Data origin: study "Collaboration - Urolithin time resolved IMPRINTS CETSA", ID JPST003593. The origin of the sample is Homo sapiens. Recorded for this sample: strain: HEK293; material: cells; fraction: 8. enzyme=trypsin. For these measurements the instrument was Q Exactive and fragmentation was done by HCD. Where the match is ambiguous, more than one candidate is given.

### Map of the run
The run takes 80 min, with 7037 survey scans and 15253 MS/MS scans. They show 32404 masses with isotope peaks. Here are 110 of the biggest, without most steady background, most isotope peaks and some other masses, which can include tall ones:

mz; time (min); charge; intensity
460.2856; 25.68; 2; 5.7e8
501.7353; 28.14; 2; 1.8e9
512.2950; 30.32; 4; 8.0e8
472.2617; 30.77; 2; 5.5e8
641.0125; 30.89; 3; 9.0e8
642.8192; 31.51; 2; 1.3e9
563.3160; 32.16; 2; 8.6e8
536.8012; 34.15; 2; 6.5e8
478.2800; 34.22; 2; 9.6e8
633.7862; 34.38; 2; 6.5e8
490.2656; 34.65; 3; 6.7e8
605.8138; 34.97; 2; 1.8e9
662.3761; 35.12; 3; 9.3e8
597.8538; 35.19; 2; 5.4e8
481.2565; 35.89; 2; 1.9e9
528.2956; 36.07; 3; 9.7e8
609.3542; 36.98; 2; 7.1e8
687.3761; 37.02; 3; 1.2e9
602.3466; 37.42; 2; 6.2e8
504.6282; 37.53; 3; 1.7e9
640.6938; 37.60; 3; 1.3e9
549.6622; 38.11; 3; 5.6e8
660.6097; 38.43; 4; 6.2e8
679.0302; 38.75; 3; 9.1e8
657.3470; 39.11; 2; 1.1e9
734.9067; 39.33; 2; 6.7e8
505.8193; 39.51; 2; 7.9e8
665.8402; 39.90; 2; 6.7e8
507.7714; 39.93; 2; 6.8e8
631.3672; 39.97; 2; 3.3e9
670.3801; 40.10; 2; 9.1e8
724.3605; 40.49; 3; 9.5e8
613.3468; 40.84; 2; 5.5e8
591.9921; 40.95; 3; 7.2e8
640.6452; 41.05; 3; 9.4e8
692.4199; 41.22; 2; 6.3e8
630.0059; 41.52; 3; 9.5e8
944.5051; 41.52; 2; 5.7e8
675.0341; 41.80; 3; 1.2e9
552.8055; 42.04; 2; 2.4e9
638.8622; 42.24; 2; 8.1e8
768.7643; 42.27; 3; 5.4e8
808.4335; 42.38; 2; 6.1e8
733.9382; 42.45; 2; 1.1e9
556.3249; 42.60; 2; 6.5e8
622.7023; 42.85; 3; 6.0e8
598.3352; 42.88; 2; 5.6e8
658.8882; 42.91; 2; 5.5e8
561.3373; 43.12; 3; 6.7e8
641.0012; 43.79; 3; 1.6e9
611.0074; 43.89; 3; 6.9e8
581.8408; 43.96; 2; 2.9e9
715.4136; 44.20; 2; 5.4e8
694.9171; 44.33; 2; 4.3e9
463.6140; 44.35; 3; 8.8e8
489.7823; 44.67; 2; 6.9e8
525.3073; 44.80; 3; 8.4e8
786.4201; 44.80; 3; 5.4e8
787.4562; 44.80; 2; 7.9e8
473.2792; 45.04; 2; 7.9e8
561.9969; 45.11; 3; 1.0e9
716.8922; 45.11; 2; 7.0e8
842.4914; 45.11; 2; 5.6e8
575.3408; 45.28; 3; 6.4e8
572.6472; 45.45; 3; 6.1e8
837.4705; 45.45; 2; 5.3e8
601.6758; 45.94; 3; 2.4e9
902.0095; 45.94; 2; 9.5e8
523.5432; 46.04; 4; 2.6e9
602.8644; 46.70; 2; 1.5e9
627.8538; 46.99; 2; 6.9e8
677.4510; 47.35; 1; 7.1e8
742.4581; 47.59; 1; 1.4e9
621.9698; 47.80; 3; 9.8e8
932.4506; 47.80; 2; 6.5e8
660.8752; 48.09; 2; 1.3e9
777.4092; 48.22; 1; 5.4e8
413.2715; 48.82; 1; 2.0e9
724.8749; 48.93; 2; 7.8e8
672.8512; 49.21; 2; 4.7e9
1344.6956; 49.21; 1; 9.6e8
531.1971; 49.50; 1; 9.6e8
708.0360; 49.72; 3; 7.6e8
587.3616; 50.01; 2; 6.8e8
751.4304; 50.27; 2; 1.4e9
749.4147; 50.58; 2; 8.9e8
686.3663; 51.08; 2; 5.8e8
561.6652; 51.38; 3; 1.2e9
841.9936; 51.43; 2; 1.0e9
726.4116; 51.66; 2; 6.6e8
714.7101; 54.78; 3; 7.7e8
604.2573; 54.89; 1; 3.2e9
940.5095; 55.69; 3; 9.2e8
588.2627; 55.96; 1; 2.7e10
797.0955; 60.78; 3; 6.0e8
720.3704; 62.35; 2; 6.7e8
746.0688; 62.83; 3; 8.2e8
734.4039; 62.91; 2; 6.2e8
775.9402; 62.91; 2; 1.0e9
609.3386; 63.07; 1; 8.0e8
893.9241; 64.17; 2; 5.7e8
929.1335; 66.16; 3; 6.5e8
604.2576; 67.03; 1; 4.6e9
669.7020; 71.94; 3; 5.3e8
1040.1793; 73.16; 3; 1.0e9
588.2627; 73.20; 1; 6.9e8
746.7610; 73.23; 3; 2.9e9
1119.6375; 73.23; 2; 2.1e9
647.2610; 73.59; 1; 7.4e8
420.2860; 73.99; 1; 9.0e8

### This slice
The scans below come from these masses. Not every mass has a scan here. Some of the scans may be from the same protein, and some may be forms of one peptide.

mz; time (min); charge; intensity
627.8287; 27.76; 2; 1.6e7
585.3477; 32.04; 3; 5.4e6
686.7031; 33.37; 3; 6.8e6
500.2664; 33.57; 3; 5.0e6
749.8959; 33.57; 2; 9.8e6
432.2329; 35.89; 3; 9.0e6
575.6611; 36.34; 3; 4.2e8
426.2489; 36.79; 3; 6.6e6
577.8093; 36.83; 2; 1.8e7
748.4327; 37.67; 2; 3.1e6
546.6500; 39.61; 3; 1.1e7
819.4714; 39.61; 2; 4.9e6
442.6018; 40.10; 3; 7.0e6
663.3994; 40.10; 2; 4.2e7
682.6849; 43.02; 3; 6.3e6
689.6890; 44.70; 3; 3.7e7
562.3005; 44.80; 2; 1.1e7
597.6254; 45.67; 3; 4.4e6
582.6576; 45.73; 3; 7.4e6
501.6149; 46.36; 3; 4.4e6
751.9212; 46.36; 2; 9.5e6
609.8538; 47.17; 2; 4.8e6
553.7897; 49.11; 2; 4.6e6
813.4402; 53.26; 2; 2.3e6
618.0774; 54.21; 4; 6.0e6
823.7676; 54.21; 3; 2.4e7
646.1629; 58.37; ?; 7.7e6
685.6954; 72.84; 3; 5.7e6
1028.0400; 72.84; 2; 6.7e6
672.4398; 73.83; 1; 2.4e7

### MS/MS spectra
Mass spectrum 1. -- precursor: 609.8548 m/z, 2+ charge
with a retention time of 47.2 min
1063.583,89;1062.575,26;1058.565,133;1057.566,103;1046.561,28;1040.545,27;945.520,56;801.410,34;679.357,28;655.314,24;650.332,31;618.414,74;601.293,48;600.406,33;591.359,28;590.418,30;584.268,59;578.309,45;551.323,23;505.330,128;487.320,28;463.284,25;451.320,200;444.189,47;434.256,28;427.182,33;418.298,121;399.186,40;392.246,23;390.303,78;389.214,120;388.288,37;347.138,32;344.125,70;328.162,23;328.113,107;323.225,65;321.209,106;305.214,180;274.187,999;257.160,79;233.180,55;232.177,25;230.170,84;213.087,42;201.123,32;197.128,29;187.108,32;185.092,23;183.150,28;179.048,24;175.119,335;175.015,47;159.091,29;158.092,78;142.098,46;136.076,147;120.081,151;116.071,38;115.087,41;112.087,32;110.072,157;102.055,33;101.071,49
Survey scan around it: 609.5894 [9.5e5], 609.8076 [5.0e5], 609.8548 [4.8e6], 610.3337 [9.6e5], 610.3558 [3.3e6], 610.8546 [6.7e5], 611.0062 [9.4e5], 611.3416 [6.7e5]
Sequence: (+304.21)-ISLPDDVR - near certain
Protein: DNA (cytosine-5)-methyltransferase 1 (DNMT1, P26358)
Explained peaks:
- 274.187: y2
- 175.119: y1
- 305.214: intact tag
- 505.330: b2
- 418.298: b1
- 389.214: y3
- 328.113: int. PDD
- 257.160: y2-NH3
- 390.303: a1
- 158.092: y1-NH3
- 618.414: b3
- 584.268: y5-NH3
- 945.520: b6
- 601.293: y5
- 213.087: int. PD
- 801.410: y7
- 600.406: b3-H2O
- 427.182: int. PDDV
- 112.087: immonium R-NH3
- 201.123: int. SL
- 590.418: a3
- 487.320: b2-H2O
- 185.092: int. PD-CO

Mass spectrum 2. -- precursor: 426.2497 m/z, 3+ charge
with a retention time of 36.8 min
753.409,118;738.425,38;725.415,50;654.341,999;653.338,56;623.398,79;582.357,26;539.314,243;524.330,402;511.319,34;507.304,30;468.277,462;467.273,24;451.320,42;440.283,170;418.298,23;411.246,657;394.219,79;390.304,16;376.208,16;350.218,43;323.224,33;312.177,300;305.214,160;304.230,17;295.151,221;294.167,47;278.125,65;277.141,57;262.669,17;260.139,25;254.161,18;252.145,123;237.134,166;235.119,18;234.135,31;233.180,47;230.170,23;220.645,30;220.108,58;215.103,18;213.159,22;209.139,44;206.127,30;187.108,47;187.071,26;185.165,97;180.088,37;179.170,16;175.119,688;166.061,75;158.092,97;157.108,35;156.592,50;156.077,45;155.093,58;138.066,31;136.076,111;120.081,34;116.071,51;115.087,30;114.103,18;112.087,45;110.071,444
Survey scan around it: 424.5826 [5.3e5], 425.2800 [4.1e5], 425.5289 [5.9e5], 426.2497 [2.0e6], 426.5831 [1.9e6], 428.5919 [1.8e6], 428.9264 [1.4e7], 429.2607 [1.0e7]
Sequence: (+304.21)-YADVIVHR - near certain
Protein: Exosome complex exonuclease RRP44 (DIS3, Q9Y2L1)
Explained peaks:
- 654.341: b3
- 175.119: y1
- 411.246: y3
- 468.277: b1
- 110.071: immonium H
- 524.330: y4
- 312.177: y2
- 539.314: b2
- 295.151: y2-NH3
- 440.283: a1
- 237.134: int. VH
- 305.214: intact tag
- 753.409: b4
- 136.076: immonium Y
- 158.092: y1-NH3
- 185.165: int. VI-CO
- 394.219: y3-NH3
- 623.398: y5
- 156.592: y2^2
- 725.415: a4
- 294.167: y2-H2O
- 187.108: int. DV-CO
- 112.087: immonium R-NH3
- 209.139: int. VH-CO
- 350.218: int. IVH
- 738.425: y6
- 157.108: y1-H2O
- 511.319: a2
- 206.127: y3^2
- 507.304: y4-NH3
- 187.071: int. AD
- 213.159: int. VI
- 215.103: int. DV
- 262.669: y4^2

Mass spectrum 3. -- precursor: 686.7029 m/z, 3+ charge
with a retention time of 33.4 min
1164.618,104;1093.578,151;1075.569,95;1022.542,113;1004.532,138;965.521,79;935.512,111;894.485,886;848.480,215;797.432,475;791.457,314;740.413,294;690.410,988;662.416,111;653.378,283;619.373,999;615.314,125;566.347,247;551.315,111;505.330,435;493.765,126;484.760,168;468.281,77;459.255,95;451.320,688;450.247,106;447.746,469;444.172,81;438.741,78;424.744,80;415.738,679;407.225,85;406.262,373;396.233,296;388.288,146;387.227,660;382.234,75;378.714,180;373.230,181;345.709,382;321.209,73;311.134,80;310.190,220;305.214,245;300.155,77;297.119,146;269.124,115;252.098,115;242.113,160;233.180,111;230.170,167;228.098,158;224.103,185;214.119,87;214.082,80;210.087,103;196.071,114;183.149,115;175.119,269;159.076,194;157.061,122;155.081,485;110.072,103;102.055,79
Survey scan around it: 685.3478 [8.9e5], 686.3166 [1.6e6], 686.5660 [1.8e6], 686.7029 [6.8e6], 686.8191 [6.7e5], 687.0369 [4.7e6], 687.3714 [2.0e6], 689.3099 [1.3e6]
Sequence: (+304.21)-TVNATGSSAAPGSSDK(+304.21) - near certain
Protein: Zinc finger CCCH domain-containing protein 4 (ZC3H4, Q9UPT8)
Explained peaks:
- 619.373: b3
- 690.410: b4
- 894.485: y6
- 451.320: y1
- 155.081: int. PG
- 797.432: y5
- 447.746: y6^2
- 505.330: b2
- 406.262: b1
- 791.457: b5
- 740.413: y4
- 653.378: y3
- 566.347: y2
- 305.214: intact tag
- 848.480: b6
- 159.076: int. TG
- 224.103: int. PGS-H2O
- 242.113: int. PGS
- 1093.578: b9
- 1004.532: b8-H2O
- 1022.542: b8
- 935.512: b7
- 662.416: a4
- 1164.618: b10
- 1075.569: b9-H2O
- 214.119: int. VN
- 444.172: int. PGSSD
- 965.521: y7
- 438.741: y6-H2O^2

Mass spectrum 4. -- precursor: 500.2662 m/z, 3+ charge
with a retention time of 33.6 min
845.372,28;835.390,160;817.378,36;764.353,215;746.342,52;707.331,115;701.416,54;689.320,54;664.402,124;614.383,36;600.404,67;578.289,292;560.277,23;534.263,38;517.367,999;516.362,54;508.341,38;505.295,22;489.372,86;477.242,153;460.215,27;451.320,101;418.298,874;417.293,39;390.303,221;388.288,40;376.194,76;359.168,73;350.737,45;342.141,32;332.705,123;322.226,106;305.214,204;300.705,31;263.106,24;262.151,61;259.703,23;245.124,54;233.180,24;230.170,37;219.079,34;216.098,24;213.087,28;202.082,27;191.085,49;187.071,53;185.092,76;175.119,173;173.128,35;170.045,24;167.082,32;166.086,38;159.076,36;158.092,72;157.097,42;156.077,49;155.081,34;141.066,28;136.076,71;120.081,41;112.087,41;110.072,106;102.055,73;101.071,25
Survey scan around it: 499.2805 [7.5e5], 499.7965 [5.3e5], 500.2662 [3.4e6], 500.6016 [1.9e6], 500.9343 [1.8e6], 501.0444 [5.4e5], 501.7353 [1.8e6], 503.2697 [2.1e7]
Sequence: (+304.21)-LVM(+15.99)AGETTNSR - near certain
Protein: DNA (cytosine-5)-methyltransferase 1 (DNMT1, P26358)
Explained peaks:
- 517.367: b2
- 418.298: b1
- 578.289: y5
- 390.303: a1
- 764.353: y7
- 305.214: intact tag
- 175.119: y1
- 835.390: y8
- 477.242: y4
- 664.402: b3
- 707.331: y6
- 489.372: a2
- 376.194: y3
- 102.055: immonium E
- 359.168: y3-NH3
- 158.092: y1-NH3
- 600.404: b3-CH4SO
- 262.151: y2
- 245.124: y2-NH3
- 689.320: y6-H2O
- 187.071: int. GE
- 746.342: y7-H2O
- 191.085: int. M(+15.99)A-CO
- 112.087: immonium R-NH3
- 159.076: int. GE-CO
- 817.378: y8-H2O
- 219.079: int. M(+15.99)A
- 202.082: int. NS
- 460.215: y4-NH3
- 216.098: int. TN
- 560.277: y5-H2O

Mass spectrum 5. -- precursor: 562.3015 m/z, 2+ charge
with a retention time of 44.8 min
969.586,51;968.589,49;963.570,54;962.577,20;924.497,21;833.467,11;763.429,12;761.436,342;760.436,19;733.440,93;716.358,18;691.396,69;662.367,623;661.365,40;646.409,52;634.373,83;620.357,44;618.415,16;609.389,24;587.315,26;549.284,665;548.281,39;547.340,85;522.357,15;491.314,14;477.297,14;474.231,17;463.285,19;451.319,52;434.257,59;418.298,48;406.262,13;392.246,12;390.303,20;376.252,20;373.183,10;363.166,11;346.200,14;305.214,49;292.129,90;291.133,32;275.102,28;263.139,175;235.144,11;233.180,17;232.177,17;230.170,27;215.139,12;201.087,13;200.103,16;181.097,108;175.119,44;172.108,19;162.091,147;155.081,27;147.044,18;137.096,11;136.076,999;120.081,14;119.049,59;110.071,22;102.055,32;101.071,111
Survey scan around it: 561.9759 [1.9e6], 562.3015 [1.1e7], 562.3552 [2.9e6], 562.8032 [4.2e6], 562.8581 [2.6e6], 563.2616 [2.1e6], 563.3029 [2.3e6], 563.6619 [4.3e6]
Sequence: unidentified

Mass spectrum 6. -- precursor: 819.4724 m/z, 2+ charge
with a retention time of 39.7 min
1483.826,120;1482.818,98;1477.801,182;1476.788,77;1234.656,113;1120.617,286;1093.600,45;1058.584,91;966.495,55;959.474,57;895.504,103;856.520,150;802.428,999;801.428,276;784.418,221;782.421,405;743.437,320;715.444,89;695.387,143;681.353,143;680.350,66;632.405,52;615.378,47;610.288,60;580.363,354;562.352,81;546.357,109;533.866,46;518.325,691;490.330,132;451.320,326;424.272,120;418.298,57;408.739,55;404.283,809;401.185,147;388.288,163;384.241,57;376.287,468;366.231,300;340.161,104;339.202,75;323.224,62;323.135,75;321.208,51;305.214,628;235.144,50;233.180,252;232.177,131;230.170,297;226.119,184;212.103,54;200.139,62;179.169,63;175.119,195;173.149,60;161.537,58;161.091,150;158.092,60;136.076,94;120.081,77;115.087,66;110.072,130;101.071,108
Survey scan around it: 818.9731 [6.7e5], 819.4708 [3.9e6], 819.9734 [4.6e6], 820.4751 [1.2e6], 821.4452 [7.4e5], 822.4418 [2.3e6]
Sequence: (+304.21)-VNPQISDEK(+304.21) - near certain
Protein: DNA (cytosine-5)-methyltransferase 1 (DNMT1, P26358)
Explained peaks:
- 404.283: b1
- 518.325: b2
- 305.214: intact tag
- 376.287: a1
- 782.421: y4
- 580.363: y2
- 451.320: y1
- 743.437: b4
- 1120.617: y7
- 226.119: int. PQ
- 856.520: b5
- 695.387: y3
- 490.330: a2
- 1234.656: y8
- 101.071: immonium Q
- 340.161: int. NPQ
- 895.504: y5
- 1058.584: b7
- 715.444: a4
- 562.352: y2-H2O
- 339.202: int. PQI
- 212.103: int. NP
- 615.378: b3

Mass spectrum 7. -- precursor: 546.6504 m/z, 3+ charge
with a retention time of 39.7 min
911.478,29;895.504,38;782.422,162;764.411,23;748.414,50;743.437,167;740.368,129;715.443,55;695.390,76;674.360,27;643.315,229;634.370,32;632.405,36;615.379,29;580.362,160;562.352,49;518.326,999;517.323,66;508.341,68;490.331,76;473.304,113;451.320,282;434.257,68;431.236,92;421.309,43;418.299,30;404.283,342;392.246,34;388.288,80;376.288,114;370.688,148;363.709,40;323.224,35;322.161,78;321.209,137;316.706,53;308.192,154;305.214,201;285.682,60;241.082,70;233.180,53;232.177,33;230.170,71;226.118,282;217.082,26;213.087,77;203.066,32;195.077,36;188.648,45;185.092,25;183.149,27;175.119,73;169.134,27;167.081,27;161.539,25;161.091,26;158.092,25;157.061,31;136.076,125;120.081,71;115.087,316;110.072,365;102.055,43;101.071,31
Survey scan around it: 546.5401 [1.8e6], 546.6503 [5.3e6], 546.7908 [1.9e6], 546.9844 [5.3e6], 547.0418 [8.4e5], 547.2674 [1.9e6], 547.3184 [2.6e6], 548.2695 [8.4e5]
The same neutral mass as scan 6, in a different charge state and at about the same time. The peaks in common include scan 6's b2, b3, b4, y1, y2, y3, y4 and y5.
Sequence: (+304.21)-VNPQISDEK(+304.21) - near certain
Protein: DNA (cytosine-5)-methyltransferase 1 (DNMT1, P26358)
Explained peaks:
- 518.326: b2
- 404.283: b1
- 451.320: y1
- 305.214: intact tag
- 743.437: b4
- 782.422: y4
- 580.362: y2
- 376.288: a1
- 695.390: y3
- 490.331: a2
- 715.443: a4
- 562.352: y2-H2O
- 102.055: immonium E
- 895.504: y5
- 101.071: immonium Q
- 615.379: b3
- 764.411: y4-H2O

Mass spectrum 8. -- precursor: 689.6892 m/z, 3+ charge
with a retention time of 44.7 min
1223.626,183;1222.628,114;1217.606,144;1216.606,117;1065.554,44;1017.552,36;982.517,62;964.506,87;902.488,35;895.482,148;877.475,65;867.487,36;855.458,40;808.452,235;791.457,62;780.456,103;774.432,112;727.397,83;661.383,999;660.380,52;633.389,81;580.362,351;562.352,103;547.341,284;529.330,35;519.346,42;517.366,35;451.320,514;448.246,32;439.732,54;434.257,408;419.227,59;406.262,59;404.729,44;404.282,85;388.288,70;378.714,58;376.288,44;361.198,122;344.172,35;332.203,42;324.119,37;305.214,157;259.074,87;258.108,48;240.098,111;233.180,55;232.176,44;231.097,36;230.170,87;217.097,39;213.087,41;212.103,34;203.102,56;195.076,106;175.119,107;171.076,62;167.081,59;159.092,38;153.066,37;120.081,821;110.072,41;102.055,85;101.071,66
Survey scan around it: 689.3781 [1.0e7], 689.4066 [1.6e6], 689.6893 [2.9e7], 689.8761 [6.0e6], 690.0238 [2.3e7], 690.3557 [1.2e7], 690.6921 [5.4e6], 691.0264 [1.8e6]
Sequence: (+304.21)-ELNFSSTEQM(+15.99)EK(+304.21) - near certain
Protein: Retinal rod rhodopsin-sensitive cGMP 3',5'-cyclic phosphodiesterase subunit delta (PDE6D, O43924)
Explained peaks:
- 661.383: b3
- 120.081: immonium F
- 451.320: y1
- 434.257: b1
- 580.362: y2
- 547.341: b2
- 808.452: b4
- 305.214: intact tag
- 895.482: b5
- 240.098: int. EQ-H2O
- 780.456: a4
- 562.352: y2-H2O
- 964.506: b6-H2O
- 102.055: immonium E
- 727.397: y3
- 633.389: a3
- 101.071: immonium Q
- 877.475: b5-H2O
- 982.517: b6
- 791.457: y4-CH4SO
- 419.227: y4-H2O^2
- 406.262: a1
- 203.102: int. TE-CO
- 258.108: int. EQ
- 1065.554: b7-H2O
- 519.346: a2
- 213.087: int. TE-H2O
- 855.458: y4
- 231.097: int. TE
- 867.487: a5
- 529.330: b2-H2O

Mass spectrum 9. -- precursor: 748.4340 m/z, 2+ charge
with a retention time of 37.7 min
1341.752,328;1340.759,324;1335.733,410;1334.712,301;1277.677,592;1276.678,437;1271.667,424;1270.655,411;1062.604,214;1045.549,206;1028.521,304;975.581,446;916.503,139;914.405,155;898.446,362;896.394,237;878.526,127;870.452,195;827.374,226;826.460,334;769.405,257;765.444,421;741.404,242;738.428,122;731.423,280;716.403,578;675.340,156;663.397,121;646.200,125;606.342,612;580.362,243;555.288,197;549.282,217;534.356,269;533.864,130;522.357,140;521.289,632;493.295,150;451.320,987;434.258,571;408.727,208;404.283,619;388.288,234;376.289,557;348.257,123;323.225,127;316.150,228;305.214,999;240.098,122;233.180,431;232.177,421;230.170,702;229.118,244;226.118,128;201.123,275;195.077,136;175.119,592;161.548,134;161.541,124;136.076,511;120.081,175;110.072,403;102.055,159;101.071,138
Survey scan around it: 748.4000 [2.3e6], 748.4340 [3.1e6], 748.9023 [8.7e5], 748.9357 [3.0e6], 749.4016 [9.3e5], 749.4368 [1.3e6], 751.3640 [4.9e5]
Sequence: (+304.21)-ESPLGQEK(+304.21) - near certain
Protein: Cyclin-H (CCNH, P51946)
Explained peaks:
- 305.214: intact tag
- 451.320: y1
- 521.289: b2
- 434.258: b1
- 975.581: y6
- 765.444: y4
- 1028.521: b7-NH3
- 731.423: b4
- 580.362: y2
- 1062.604: y7
- 1045.549: b7
- 102.055: immonium E
- 493.295: a2
- 916.503: b6
- 101.071: immonium Q
- 878.526: y5

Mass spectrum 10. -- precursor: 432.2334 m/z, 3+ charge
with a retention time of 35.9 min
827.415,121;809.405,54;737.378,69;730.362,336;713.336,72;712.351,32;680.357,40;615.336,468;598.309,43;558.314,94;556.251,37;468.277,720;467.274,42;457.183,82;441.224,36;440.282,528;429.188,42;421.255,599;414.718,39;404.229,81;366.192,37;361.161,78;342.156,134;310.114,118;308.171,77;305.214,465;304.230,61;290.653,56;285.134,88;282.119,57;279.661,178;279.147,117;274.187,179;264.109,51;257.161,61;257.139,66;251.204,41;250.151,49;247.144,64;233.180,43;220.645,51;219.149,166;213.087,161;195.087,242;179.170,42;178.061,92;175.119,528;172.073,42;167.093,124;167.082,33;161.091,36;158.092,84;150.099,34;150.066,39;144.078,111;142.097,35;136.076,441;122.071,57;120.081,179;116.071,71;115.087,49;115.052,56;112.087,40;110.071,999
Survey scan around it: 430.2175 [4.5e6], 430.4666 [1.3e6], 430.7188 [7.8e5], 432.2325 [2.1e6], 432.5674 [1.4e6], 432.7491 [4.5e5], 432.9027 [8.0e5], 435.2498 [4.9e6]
Sequence: (+304.21)-YPN(+0.98)GHFVR - near certain
Protein: Exosome complex exonuclease RRP44 (DIS3, Q9Y2L1) (or a close relative)
Explained peaks:
- 110.071: immonium H
- 468.277: b1
- 421.255: y3
- 175.119: y1
- 440.282: a1
- 615.336: y5
- 305.214: intact tag
- 136.076: immonium Y
- 730.362: y6
- 195.087: int. GH
- 274.187: y2
- 120.081: immonium F
- 279.661: y4^2
- 219.149: int. FV-CO
- 213.087: int. PN(+0.98)
- 342.156: int. GHF
- 167.093: int. GH-CO
- 827.415: y7
- 310.114: int. N(+0.98)GH
- 558.314: y4
- 285.134: int. HF
- 158.092: y1-NH3
- 457.183: int. N(+0.98)GHF
- 404.229: y3-NH3
- 308.171: y5^2
- 713.336: y6-NH3
- 737.378: b4
- 257.139: int. HF-CO
- 247.144: int. FV
- 257.161: y2-NH3
- 598.309: y5-NH3
- 112.087: immonium R-NH3
- 680.357: b3
- 441.224: int. GHFV

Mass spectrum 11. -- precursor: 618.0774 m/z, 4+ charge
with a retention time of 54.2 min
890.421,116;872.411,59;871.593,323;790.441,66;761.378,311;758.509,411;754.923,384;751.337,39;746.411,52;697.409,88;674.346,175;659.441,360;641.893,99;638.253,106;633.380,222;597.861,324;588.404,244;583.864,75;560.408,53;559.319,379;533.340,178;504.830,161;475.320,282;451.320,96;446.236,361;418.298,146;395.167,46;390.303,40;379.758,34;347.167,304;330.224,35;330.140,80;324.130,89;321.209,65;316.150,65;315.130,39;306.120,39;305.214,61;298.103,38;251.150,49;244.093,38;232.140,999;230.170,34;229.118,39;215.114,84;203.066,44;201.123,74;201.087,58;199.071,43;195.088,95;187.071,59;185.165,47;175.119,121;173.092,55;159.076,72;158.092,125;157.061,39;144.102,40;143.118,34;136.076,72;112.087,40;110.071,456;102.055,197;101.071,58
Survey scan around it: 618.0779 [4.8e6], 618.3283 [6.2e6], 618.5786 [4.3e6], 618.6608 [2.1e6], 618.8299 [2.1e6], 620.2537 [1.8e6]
Sequence: (+304.21)-LGIAVIHGEAQDAESDLVDGR - near certain
Protein: Phosphoribosyl pyrophosphate synthase-associated protein 2 (PRPSAP2, O60256)
Explained peaks:
- 232.140: y2
- 110.071: immonium H
- 758.509: b5
- 754.923: b12^2
- 559.319: y5
- 446.236: y4
- 659.441: b4
- 597.861: b9^2
- 871.593: b6
- 761.378: y7
- 347.167: y3
- 475.320: b2
- 588.404: b3
- 633.380: b10^2
- 102.055: immonium E
- 533.340: b8^2
- 674.346: y6
- 504.830: b7^2
- 418.298: b1
- 158.092: y1-NH3
- 175.119: y1
- 890.421: y8
- 195.088: int. HG
- 324.130: int. HGE
- 697.409: b11^2
- 215.114: y2-NH3
- 330.140: y3-NH3
- 201.123: int. DL-CO
- 159.076: int. GE-CO
- 790.441: b13^2
- 316.150: int. SDL
- 305.214: intact tag
- 872.411: y8-H2O
- 187.071: int. GE
- 201.087: int. EA
- 101.071: immonium Q
- 173.092: int. EA-CO
- 560.408: a3
- 746.411: b12-NH3^2
- 251.150: int. IH
- 395.167: int. HGEA
- 203.066: int. SD
- 112.087: immonium R-NH3
- 390.303: a1
- 306.120: int. HGE-H2O
- 229.118: int. DL
- 315.130: int. AQD
- 244.093: int. QD

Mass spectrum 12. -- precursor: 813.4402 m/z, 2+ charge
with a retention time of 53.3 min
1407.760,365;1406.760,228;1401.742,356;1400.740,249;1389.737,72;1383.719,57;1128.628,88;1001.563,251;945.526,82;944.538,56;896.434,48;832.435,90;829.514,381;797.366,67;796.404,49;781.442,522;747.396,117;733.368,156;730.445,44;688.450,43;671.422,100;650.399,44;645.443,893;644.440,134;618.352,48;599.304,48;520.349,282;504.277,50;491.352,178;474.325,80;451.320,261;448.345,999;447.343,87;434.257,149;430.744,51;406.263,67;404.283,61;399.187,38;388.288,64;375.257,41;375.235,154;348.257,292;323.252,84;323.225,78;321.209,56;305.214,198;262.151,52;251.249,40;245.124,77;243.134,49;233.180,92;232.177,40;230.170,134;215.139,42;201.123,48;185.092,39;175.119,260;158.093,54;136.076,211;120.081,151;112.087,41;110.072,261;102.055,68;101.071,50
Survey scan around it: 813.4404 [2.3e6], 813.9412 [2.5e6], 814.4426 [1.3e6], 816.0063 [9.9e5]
Sequence: (+304.21)-ETM(+15.99)DVLLEISR - near certain
Protein: Mitotic-spindle organizing protein 1 (MZT1, Q08AG7)
Explained peaks:
- 781.442: precursor-CH4SO^2
- 829.514: y7
- 175.119: y1
- 305.214: intact tag
- 733.368: b4-CH4SO
- 375.235: y3
- 434.257: b1
- 832.435: b5-CH4SO
- 1128.628: y10-CH4SO
- 945.526: b6-CH4SO
- 245.124: y2-NH3
- 102.055: immonium E
- 797.366: b4
- 406.263: a1
- 944.538: y8
- 158.093: y1-NH3
- 262.151: y2
- 504.277: y4
- 896.434: b5
- 730.445: y6
- 112.087: immonium R-NH3

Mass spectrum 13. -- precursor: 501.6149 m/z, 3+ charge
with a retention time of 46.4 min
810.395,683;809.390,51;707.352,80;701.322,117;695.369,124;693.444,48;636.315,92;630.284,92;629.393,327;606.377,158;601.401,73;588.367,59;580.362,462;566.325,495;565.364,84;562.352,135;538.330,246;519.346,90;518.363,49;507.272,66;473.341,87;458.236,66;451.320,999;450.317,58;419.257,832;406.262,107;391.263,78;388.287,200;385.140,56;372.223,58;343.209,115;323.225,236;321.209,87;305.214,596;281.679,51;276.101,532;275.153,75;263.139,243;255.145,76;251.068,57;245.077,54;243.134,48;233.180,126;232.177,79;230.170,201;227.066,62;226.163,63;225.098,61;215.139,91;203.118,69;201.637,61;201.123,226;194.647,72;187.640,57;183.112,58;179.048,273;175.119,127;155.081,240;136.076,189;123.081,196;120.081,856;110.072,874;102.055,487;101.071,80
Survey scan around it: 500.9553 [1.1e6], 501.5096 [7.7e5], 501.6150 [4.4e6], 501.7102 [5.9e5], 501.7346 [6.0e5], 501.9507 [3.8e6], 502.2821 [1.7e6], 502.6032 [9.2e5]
Sequence: (+304.21)-NFEDLEK(+304.21) - near certain
Protein: Nexilin (NEXN, Q0ZGT2)
Explained peaks:
- 451.320: y1
- 120.081: immonium F
- 419.257: b1
- 810.395: b4
- 305.214: intact tag
- 566.325: b2
- 102.055: immonium E
- 580.362: y2
- 538.330: a2
- 562.352: y2-H2O
- 695.369: b3
- 391.263: a1
- 226.163: y1^2
- 281.679: y2-H2O^2
- 693.444: y3

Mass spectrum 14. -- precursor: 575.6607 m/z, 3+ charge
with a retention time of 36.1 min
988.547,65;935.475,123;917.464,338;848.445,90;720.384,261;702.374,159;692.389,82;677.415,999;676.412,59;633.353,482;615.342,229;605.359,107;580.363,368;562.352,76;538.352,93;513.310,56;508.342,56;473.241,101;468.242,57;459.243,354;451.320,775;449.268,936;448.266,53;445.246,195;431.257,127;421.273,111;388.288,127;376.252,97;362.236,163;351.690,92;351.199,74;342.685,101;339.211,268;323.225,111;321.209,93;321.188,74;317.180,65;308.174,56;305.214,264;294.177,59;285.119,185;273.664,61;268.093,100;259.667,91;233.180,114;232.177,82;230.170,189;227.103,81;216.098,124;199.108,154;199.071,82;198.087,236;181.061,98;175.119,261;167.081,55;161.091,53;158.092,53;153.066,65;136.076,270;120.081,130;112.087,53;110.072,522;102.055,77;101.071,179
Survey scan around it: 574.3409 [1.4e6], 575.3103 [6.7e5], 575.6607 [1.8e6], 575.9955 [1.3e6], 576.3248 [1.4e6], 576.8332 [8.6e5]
Sequence: (+304.21)-GSPSSQSIPEK(+304.21) - near certain
Protein: Kinesin-like protein KIF13A (KIF13A, Q9H1H9)
Explained peaks:
- 677.415: y3
- 449.268: b2
- 451.320: y1
- 633.353: b4
- 580.363: y2
- 917.464: b7-H2O
- 339.211: y3^2
- 305.214: intact tag
- 720.384: b5
- 198.087: int. SQ-H2O
- 615.342: b4-H2O
- 101.071: immonium Q
- 362.236: b1
- 702.374: b5-H2O
- 199.108: int. PE-CO
- 431.257: b2-H2O
- 216.098: int. SQ
- 935.475: b7
- 421.273: a2
- 605.359: a4
- 848.445: b6
- 692.389: a5
- 227.103: int. PE
- 102.055: immonium E
- 562.352: y2-H2O

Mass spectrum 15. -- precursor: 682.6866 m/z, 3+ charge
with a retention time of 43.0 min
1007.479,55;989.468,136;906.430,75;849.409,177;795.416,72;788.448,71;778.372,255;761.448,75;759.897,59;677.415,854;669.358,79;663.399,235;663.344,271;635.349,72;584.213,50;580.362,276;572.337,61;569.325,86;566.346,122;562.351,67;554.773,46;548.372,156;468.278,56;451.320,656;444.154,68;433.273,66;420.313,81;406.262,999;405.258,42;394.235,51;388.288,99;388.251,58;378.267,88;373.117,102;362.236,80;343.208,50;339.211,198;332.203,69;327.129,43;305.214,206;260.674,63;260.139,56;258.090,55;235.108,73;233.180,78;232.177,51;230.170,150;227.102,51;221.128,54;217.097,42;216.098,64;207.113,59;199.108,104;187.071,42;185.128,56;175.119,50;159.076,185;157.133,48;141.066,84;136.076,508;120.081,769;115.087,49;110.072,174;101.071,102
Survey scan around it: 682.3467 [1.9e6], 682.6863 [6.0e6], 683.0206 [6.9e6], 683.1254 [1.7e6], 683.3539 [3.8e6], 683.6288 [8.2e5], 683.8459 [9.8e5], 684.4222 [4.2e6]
Sequence: (+304.21)-TPC(+57.02)N(+0.98)AGTFSQPEK(+304.21) - near certain
Protein: Mitotic checkpoint protein BUB3 (BUB3, O43684)
Explained peaks:
- 406.262: b1
- 677.415: y3
- 120.081: immonium F
- 451.320: y1
- 580.362: y2
- 663.344: b3
- 778.372: b4
- 305.214: intact tag
- 339.211: y3^2
- 159.076: int. GT
- 849.409: b5
- 989.468: b7-H2O
- 199.108: int. PE-CO
- 101.071: immonium Q
- 373.117: int. PC(+57.02)N(+0.98)
- 378.267: a1
- 141.066: int. GT-H2O
- 906.430: b6
- 235.108: int. FS
- 635.349: a3
- 788.448: y4-NH3
- 444.154: int. PC(+57.02)N(+0.98)A
- 562.351: y2-H2O
- 216.098: int. SQ
- 207.113: int. FS-CO
- 1007.479: b7
- 258.090: int. PC(+57.02)
- 227.102: int. PE
- 394.235: y4-H2O^2
- 217.097: int. FS-H2O
- 187.071: int. N(+0.98)A

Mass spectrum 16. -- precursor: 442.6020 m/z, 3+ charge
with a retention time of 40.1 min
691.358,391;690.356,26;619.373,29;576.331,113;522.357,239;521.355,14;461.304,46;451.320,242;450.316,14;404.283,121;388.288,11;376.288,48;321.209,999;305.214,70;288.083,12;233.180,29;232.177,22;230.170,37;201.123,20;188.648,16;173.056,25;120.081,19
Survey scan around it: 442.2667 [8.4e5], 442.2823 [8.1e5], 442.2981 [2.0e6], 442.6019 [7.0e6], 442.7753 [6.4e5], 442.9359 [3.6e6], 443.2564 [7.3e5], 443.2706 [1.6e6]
Sequence: (+304.21)-VGDDIAK(+304.21) - near certain
Protein: Large ribosomal subunit protein uL11 (RPL12, P30050)
Explained peaks:
- 691.358: b4
- 451.320: y1
- 522.357: y2
- 404.283: b1
- 576.331: b3
- 305.214: intact tag
- 376.288: a1
- 461.304: b2
- 173.056: int. GD
- 288.083: int. GDD

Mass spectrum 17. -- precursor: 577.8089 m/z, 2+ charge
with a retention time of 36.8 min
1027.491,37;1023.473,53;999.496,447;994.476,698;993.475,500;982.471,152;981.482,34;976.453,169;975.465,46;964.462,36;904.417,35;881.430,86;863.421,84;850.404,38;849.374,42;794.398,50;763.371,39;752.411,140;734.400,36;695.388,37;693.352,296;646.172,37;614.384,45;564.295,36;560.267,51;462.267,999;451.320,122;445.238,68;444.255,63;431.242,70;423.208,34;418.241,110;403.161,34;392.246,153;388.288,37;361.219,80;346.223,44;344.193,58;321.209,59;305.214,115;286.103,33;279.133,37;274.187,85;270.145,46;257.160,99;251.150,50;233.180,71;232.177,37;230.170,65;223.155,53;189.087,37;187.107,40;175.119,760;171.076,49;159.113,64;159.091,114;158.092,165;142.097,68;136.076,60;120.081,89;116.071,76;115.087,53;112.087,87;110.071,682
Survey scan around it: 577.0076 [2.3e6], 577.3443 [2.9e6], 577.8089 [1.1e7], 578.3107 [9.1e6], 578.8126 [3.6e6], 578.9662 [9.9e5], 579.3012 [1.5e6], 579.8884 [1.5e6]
Sequence: (+304.21)-SWDTSVR - near certain
Protein: Mitotic checkpoint protein BUB3 (BUB3, O43684)
Explained peaks:
- 462.267: y4
- 175.119: y1
- 693.352: b3
- 158.092: y1-NH3
- 392.246: b1
- 305.214: intact tag
- 159.091: immonium W
- 257.160: y2-NH3
- 112.087: immonium R-NH3
- 881.430: b5
- 274.187: y2
- 863.421: b5-H2O
- 361.219: y3
- 445.238: y4-NH3
- 444.255: y4-H2O
- 344.193: y3-NH3
- 560.267: y5-NH3
- 794.398: b4
- 763.371: y6
- 403.161: int. WDT

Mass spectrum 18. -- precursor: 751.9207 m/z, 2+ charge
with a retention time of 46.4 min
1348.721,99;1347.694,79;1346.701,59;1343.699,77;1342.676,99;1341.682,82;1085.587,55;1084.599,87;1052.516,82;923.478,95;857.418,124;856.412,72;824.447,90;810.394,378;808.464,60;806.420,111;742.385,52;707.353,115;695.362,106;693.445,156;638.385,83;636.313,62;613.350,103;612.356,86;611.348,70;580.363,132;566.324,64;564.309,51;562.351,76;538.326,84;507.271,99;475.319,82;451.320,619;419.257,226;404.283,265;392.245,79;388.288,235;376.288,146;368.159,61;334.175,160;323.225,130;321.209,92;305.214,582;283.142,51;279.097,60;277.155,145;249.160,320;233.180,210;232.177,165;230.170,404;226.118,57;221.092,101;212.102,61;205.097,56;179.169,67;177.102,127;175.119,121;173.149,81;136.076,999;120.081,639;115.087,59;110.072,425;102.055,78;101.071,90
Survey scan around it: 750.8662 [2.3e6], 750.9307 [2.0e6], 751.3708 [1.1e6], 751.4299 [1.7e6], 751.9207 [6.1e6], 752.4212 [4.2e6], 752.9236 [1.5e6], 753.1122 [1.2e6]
Same neutral mass as scan 13, in a different charge state and at about the same time. Shared peaks include scan 13's b1, b2, b3, b4, y1, y2 and y3.
Sequence: (+304.21)-NFEDLEK(+304.21) - near certain
Protein: Nexilin (NEXN, Q0ZGT2)
Explained peaks:
- 120.081: immonium F
- 451.320: y1
- 305.214: intact tag
- 810.394: b4
- 419.257: b1
- 693.445: y3
- 580.363: y2
- 695.362: b3
- 923.478: b5
- 538.326: a2
- 1052.516: b6
- 102.055: immonium E
- 562.351: y2-H2O
- 566.324: b2
- 808.464: y4

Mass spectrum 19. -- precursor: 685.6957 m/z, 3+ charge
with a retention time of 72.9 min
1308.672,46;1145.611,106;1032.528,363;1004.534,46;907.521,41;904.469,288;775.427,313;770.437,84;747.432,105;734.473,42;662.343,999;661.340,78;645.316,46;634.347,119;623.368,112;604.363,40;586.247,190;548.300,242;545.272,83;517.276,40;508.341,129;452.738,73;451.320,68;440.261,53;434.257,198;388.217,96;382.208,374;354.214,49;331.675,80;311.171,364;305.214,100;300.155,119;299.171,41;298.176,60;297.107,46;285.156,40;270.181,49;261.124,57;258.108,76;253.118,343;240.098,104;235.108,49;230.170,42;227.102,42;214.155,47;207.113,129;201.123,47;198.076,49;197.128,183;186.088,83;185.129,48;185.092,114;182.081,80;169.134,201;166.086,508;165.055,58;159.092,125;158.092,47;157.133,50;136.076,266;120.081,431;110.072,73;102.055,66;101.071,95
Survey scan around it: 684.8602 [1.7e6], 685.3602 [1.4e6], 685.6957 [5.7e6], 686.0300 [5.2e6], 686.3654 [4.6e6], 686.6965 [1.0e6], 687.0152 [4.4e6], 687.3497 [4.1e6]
Sequence: (+304.21)-ENNIEQIYPVNAISF - near certain
Protein: Mitotic checkpoint protein BUB3 (BUB3, O43684)
Explained peaks:
- 662.343: b3
- 166.086: y1
- 120.081: immonium F
- 382.208: int. PVNA
- 311.171: int. PVN
- 1032.528: b6
- 253.118: y2
- 775.427: b4
- 904.469: b5
- 136.076: immonium Y
- 548.300: b2
- 169.134: int. PV-CO
- 434.257: b1
- 197.128: int. PV
- 634.347: a3
- 1145.611: b7
- 747.432: a4
- 240.098: int. EQ-H2O
- 305.214: intact tag
- 101.071: immonium Q
- 186.088: int. NA
- 258.108: int. EQ
- 102.055: immonium E
- 261.124: int. YP
- 157.133: int. AI-CO
- 235.108: y2-H2O
- 185.129: int. AI
- 201.123: int. IS
- 158.092: int. NA-CO
- 645.316: b3-NH3
- 1308.672: b8
- 1004.534: a6
- 299.171: int. NAI
- 285.156: int. VNA

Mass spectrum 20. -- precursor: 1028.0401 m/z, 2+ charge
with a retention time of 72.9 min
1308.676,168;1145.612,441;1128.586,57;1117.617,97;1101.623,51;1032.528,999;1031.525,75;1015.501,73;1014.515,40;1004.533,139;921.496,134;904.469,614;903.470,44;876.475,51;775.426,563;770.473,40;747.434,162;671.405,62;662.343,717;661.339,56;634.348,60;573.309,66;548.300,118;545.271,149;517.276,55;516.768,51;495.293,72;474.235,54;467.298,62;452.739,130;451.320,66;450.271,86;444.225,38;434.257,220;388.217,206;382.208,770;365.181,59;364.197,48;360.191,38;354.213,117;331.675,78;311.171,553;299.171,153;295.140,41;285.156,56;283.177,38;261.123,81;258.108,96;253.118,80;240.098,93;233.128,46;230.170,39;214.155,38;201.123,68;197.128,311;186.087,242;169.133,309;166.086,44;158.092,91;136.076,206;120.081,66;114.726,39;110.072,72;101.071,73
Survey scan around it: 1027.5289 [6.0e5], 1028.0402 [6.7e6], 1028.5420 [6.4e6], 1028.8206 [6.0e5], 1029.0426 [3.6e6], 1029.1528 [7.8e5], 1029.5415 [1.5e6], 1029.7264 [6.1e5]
The same neutral mass as scan 19, at another charge and at about the same time. Shared peaks include that scan's b3, b4, b5, b6, b7, b8, y1 and y2.
Sequence: (+304.21)-ENNIEQIYPVNAISF - near certain
Protein: Mitotic checkpoint protein BUB3 (BUB3, O43684)
Explained peaks:
- 1032.528: b6
- 382.208: int. PVNA
- 662.343: b3
- 904.469: b5
- 775.426: b4
- 311.171: int. PVN
- 1145.612: b7
- 197.128: int. PV
- 169.133: int. PV-CO
- 186.087: int. NA
- 434.257: b1
- 136.076: immonium Y
- 1308.676: b8
- 747.434: a4
- 299.171: int. NAI
- 1004.533: a6
- 548.300: b2
- 1117.617: a7
- 258.108: int. EQ
- 240.098: int. EQ-H2O
- 158.092: int. NA-CO
- 261.123: int. YP
- 253.118: y2
- 101.071: immonium Q
- 1015.501: b6-NH3
- 495.293: int. PVNAI
- 201.123: int. IS
- 120.081: immonium F
- 634.348: a3
- 1128.586: b7-NH3
- 285.156: int. VNA
- 474.235: int. YPVN
- 876.475: a5
- 233.128: int. YP-CO
- 166.086: y1
- 1014.515: b6-H2O
- 360.191: int. YPV

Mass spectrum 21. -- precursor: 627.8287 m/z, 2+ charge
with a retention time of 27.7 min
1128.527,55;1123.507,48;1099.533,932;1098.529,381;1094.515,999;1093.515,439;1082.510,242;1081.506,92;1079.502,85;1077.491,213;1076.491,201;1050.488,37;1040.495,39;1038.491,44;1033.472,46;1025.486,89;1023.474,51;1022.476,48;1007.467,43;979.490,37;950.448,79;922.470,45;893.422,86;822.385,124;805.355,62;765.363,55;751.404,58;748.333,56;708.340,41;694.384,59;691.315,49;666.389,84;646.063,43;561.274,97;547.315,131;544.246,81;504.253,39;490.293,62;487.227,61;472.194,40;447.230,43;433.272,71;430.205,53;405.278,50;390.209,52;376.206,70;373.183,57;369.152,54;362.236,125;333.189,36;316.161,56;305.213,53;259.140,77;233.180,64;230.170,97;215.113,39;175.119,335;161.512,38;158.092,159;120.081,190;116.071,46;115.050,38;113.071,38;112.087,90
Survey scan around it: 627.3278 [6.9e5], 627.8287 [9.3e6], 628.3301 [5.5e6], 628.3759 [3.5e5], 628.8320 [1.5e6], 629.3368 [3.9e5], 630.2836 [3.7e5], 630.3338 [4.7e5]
Sequence: (+304.21)-GAGGFGGGGGTR - near certain
Protein: THO complex subunit 4 (ALYREF, Q86V81)
Explained peaks:
- 175.119: y1
- 120.081: immonium F
- 158.092: y1-NH3
- 547.315: b4
- 362.236: b1
- 822.385: y10
- 561.274: y7
- 112.087: immonium R-NH3
- 893.422: y11
- 666.389: a5
- 544.246: y7-NH3
- 259.140: y2-NH3
- 433.272: b2
- 805.355: y10-NH3
- 490.293: b3
- 487.227: y6-NH3
- 694.384: b5
- 751.404: b6
- 373.183: y4-NH3
- 748.333: y9-NH3
- 316.161: y3-NH3
- 765.363: y9
- 430.205: y5-NH3
- 305.213: intact tag
- 390.209: y4
- 405.278: a2
- 691.315: y8-NH3
- 922.470: b9
- 447.230: y5
- 708.340: y8
- 504.253: y6
- 979.490: b10
- 333.189: y3

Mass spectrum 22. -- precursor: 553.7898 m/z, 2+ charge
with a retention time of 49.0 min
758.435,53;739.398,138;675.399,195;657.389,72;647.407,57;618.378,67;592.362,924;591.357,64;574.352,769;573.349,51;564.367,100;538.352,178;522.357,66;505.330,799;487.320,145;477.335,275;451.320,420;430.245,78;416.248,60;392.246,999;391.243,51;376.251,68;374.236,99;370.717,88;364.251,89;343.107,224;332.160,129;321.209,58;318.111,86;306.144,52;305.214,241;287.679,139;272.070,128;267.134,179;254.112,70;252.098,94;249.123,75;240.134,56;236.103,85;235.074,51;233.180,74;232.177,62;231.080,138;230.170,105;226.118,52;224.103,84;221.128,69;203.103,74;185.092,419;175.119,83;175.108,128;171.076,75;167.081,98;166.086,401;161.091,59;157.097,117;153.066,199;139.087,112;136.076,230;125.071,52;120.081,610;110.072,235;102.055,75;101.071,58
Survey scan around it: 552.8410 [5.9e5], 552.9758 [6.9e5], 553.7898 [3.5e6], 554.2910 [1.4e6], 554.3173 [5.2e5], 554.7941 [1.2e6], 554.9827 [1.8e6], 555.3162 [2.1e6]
Sequence: (+304.21)-SISM(+15.99)TTF - near certain
Protein: Arf-GAP domain and FG repeat-containing protein 1 (AGFG1, P52594) (or a close relative)
Explained peaks:
- 392.246: b1
- 592.362: b3
- 505.330: b2
- 574.352: b3-H2O
- 120.081: immonium F
- 185.092: int. TT-H2O
- 166.086: y1
- 477.335: a2
- 305.214: intact tag
- 675.399: b4-CH4SO
- 267.134: y2
- 487.320: b2-H2O
- 739.398: b4
- 175.108: int. TT-CO
- 564.367: a3
- 364.251: a1
- 249.123: y2-H2O
- 203.103: int. TT
- 235.074: int. SM(+15.99)

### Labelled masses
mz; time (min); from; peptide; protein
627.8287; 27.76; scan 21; (+304.21)-GAGGFGGGGGTR; ALYREF
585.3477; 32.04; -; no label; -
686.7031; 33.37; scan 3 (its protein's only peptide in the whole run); (+304.21)-TVNATGSSAAPGSSDK(+304.21); ZC3H4 (rests on one peptide)
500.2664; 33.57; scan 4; (+304.21)-LVM(+15.99)AGETTNSR; DNMT1
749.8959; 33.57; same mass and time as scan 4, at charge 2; (+304.21)-LVM(+15.99)AGETTNSR; DNMT1
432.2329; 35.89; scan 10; (+304.21)-YPN(+0.98)GHFVR; DIS3 (or a close relative)
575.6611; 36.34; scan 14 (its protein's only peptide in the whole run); (+304.21)-GSPSSQSIPEK(+304.21); KIF13A (rests on one peptide)
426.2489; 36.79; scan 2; (+304.21)-YADVIVHR; DIS3
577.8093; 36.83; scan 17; (+304.21)-SWDTSVR; BUB3
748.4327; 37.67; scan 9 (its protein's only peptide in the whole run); (+304.21)-ESPLGQEK(+304.21); CCNH (rests on one peptide)
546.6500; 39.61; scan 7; (+304.21)-VNPQISDEK(+304.21); DNMT1
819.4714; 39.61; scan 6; (+304.21)-VNPQISDEK(+304.21); DNMT1
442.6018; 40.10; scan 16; (+304.21)-VGDDIAK(+304.21); RPL12
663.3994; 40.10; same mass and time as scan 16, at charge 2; (+304.21)-VGDDIAK(+304.21); RPL12
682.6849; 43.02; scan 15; (+304.21)-TPC(+57.02)N(+0.98)AGTFSQPEK(+304.21); BUB3
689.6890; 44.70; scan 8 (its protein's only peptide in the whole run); (+304.21)-ELNFSSTEQM(+15.99)EK(+304.21); PDE6D (rests on one peptide)
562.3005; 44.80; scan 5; no label; -
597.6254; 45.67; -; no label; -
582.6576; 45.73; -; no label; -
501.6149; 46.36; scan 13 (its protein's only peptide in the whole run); (+304.21)-NFEDLEK(+304.21); NEXN (rests on one peptide)
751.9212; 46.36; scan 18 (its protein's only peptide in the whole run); (+304.21)-NFEDLEK(+304.21); NEXN (rests on one peptide)
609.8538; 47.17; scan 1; (+304.21)-ISLPDDVR; DNMT1
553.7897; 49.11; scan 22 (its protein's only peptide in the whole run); (+304.21)-SISM(+15.99)TTF; AGFG1 (or a close relative) (rests on one peptide)
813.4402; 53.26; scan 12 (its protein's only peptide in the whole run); (+304.21)-ETM(+15.99)DVLLEISR; MZT1 (rests on one peptide)
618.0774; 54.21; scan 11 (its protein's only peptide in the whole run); (+304.21)-LGIAVIHGEAQDAESDLVDGR; PRPSAP2 (rests on one peptide)
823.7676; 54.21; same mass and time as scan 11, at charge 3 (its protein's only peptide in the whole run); (+304.21)-LGIAVIHGEAQDAESDLVDGR; PRPSAP2 (rests on one peptide)
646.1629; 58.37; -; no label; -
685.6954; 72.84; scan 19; (+304.21)-ENNIEQIYPVNAISF; BUB3
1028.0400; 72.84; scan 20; (+304.21)-ENNIEQIYPVNAISF; BUB3
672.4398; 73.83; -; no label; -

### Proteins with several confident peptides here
- Scans 1, 4, 6 and 7: 3 peptides of DNA (cytosine-5)-methyltransferase 1 (DNMT1, P26358). These scans cover residues 18-25, 307-315 and 1197-1207 of its 1616 residues.
- Scans 2 and 10: 2 peptides of Exosome complex exonuclease RRP44 (DIS3, Q9Y2L1). These scans cover residues 411-418 and 782-789 of its 958 residues. 1 of the peptides could also come from a close relative.
- Scans 15, 17, 19 and 20: 3 peptides of Mitotic checkpoint protein BUB3 (BUB3, O43684). These scans cover residues 34-40, 127-139 and 228-242 of its 328 residues.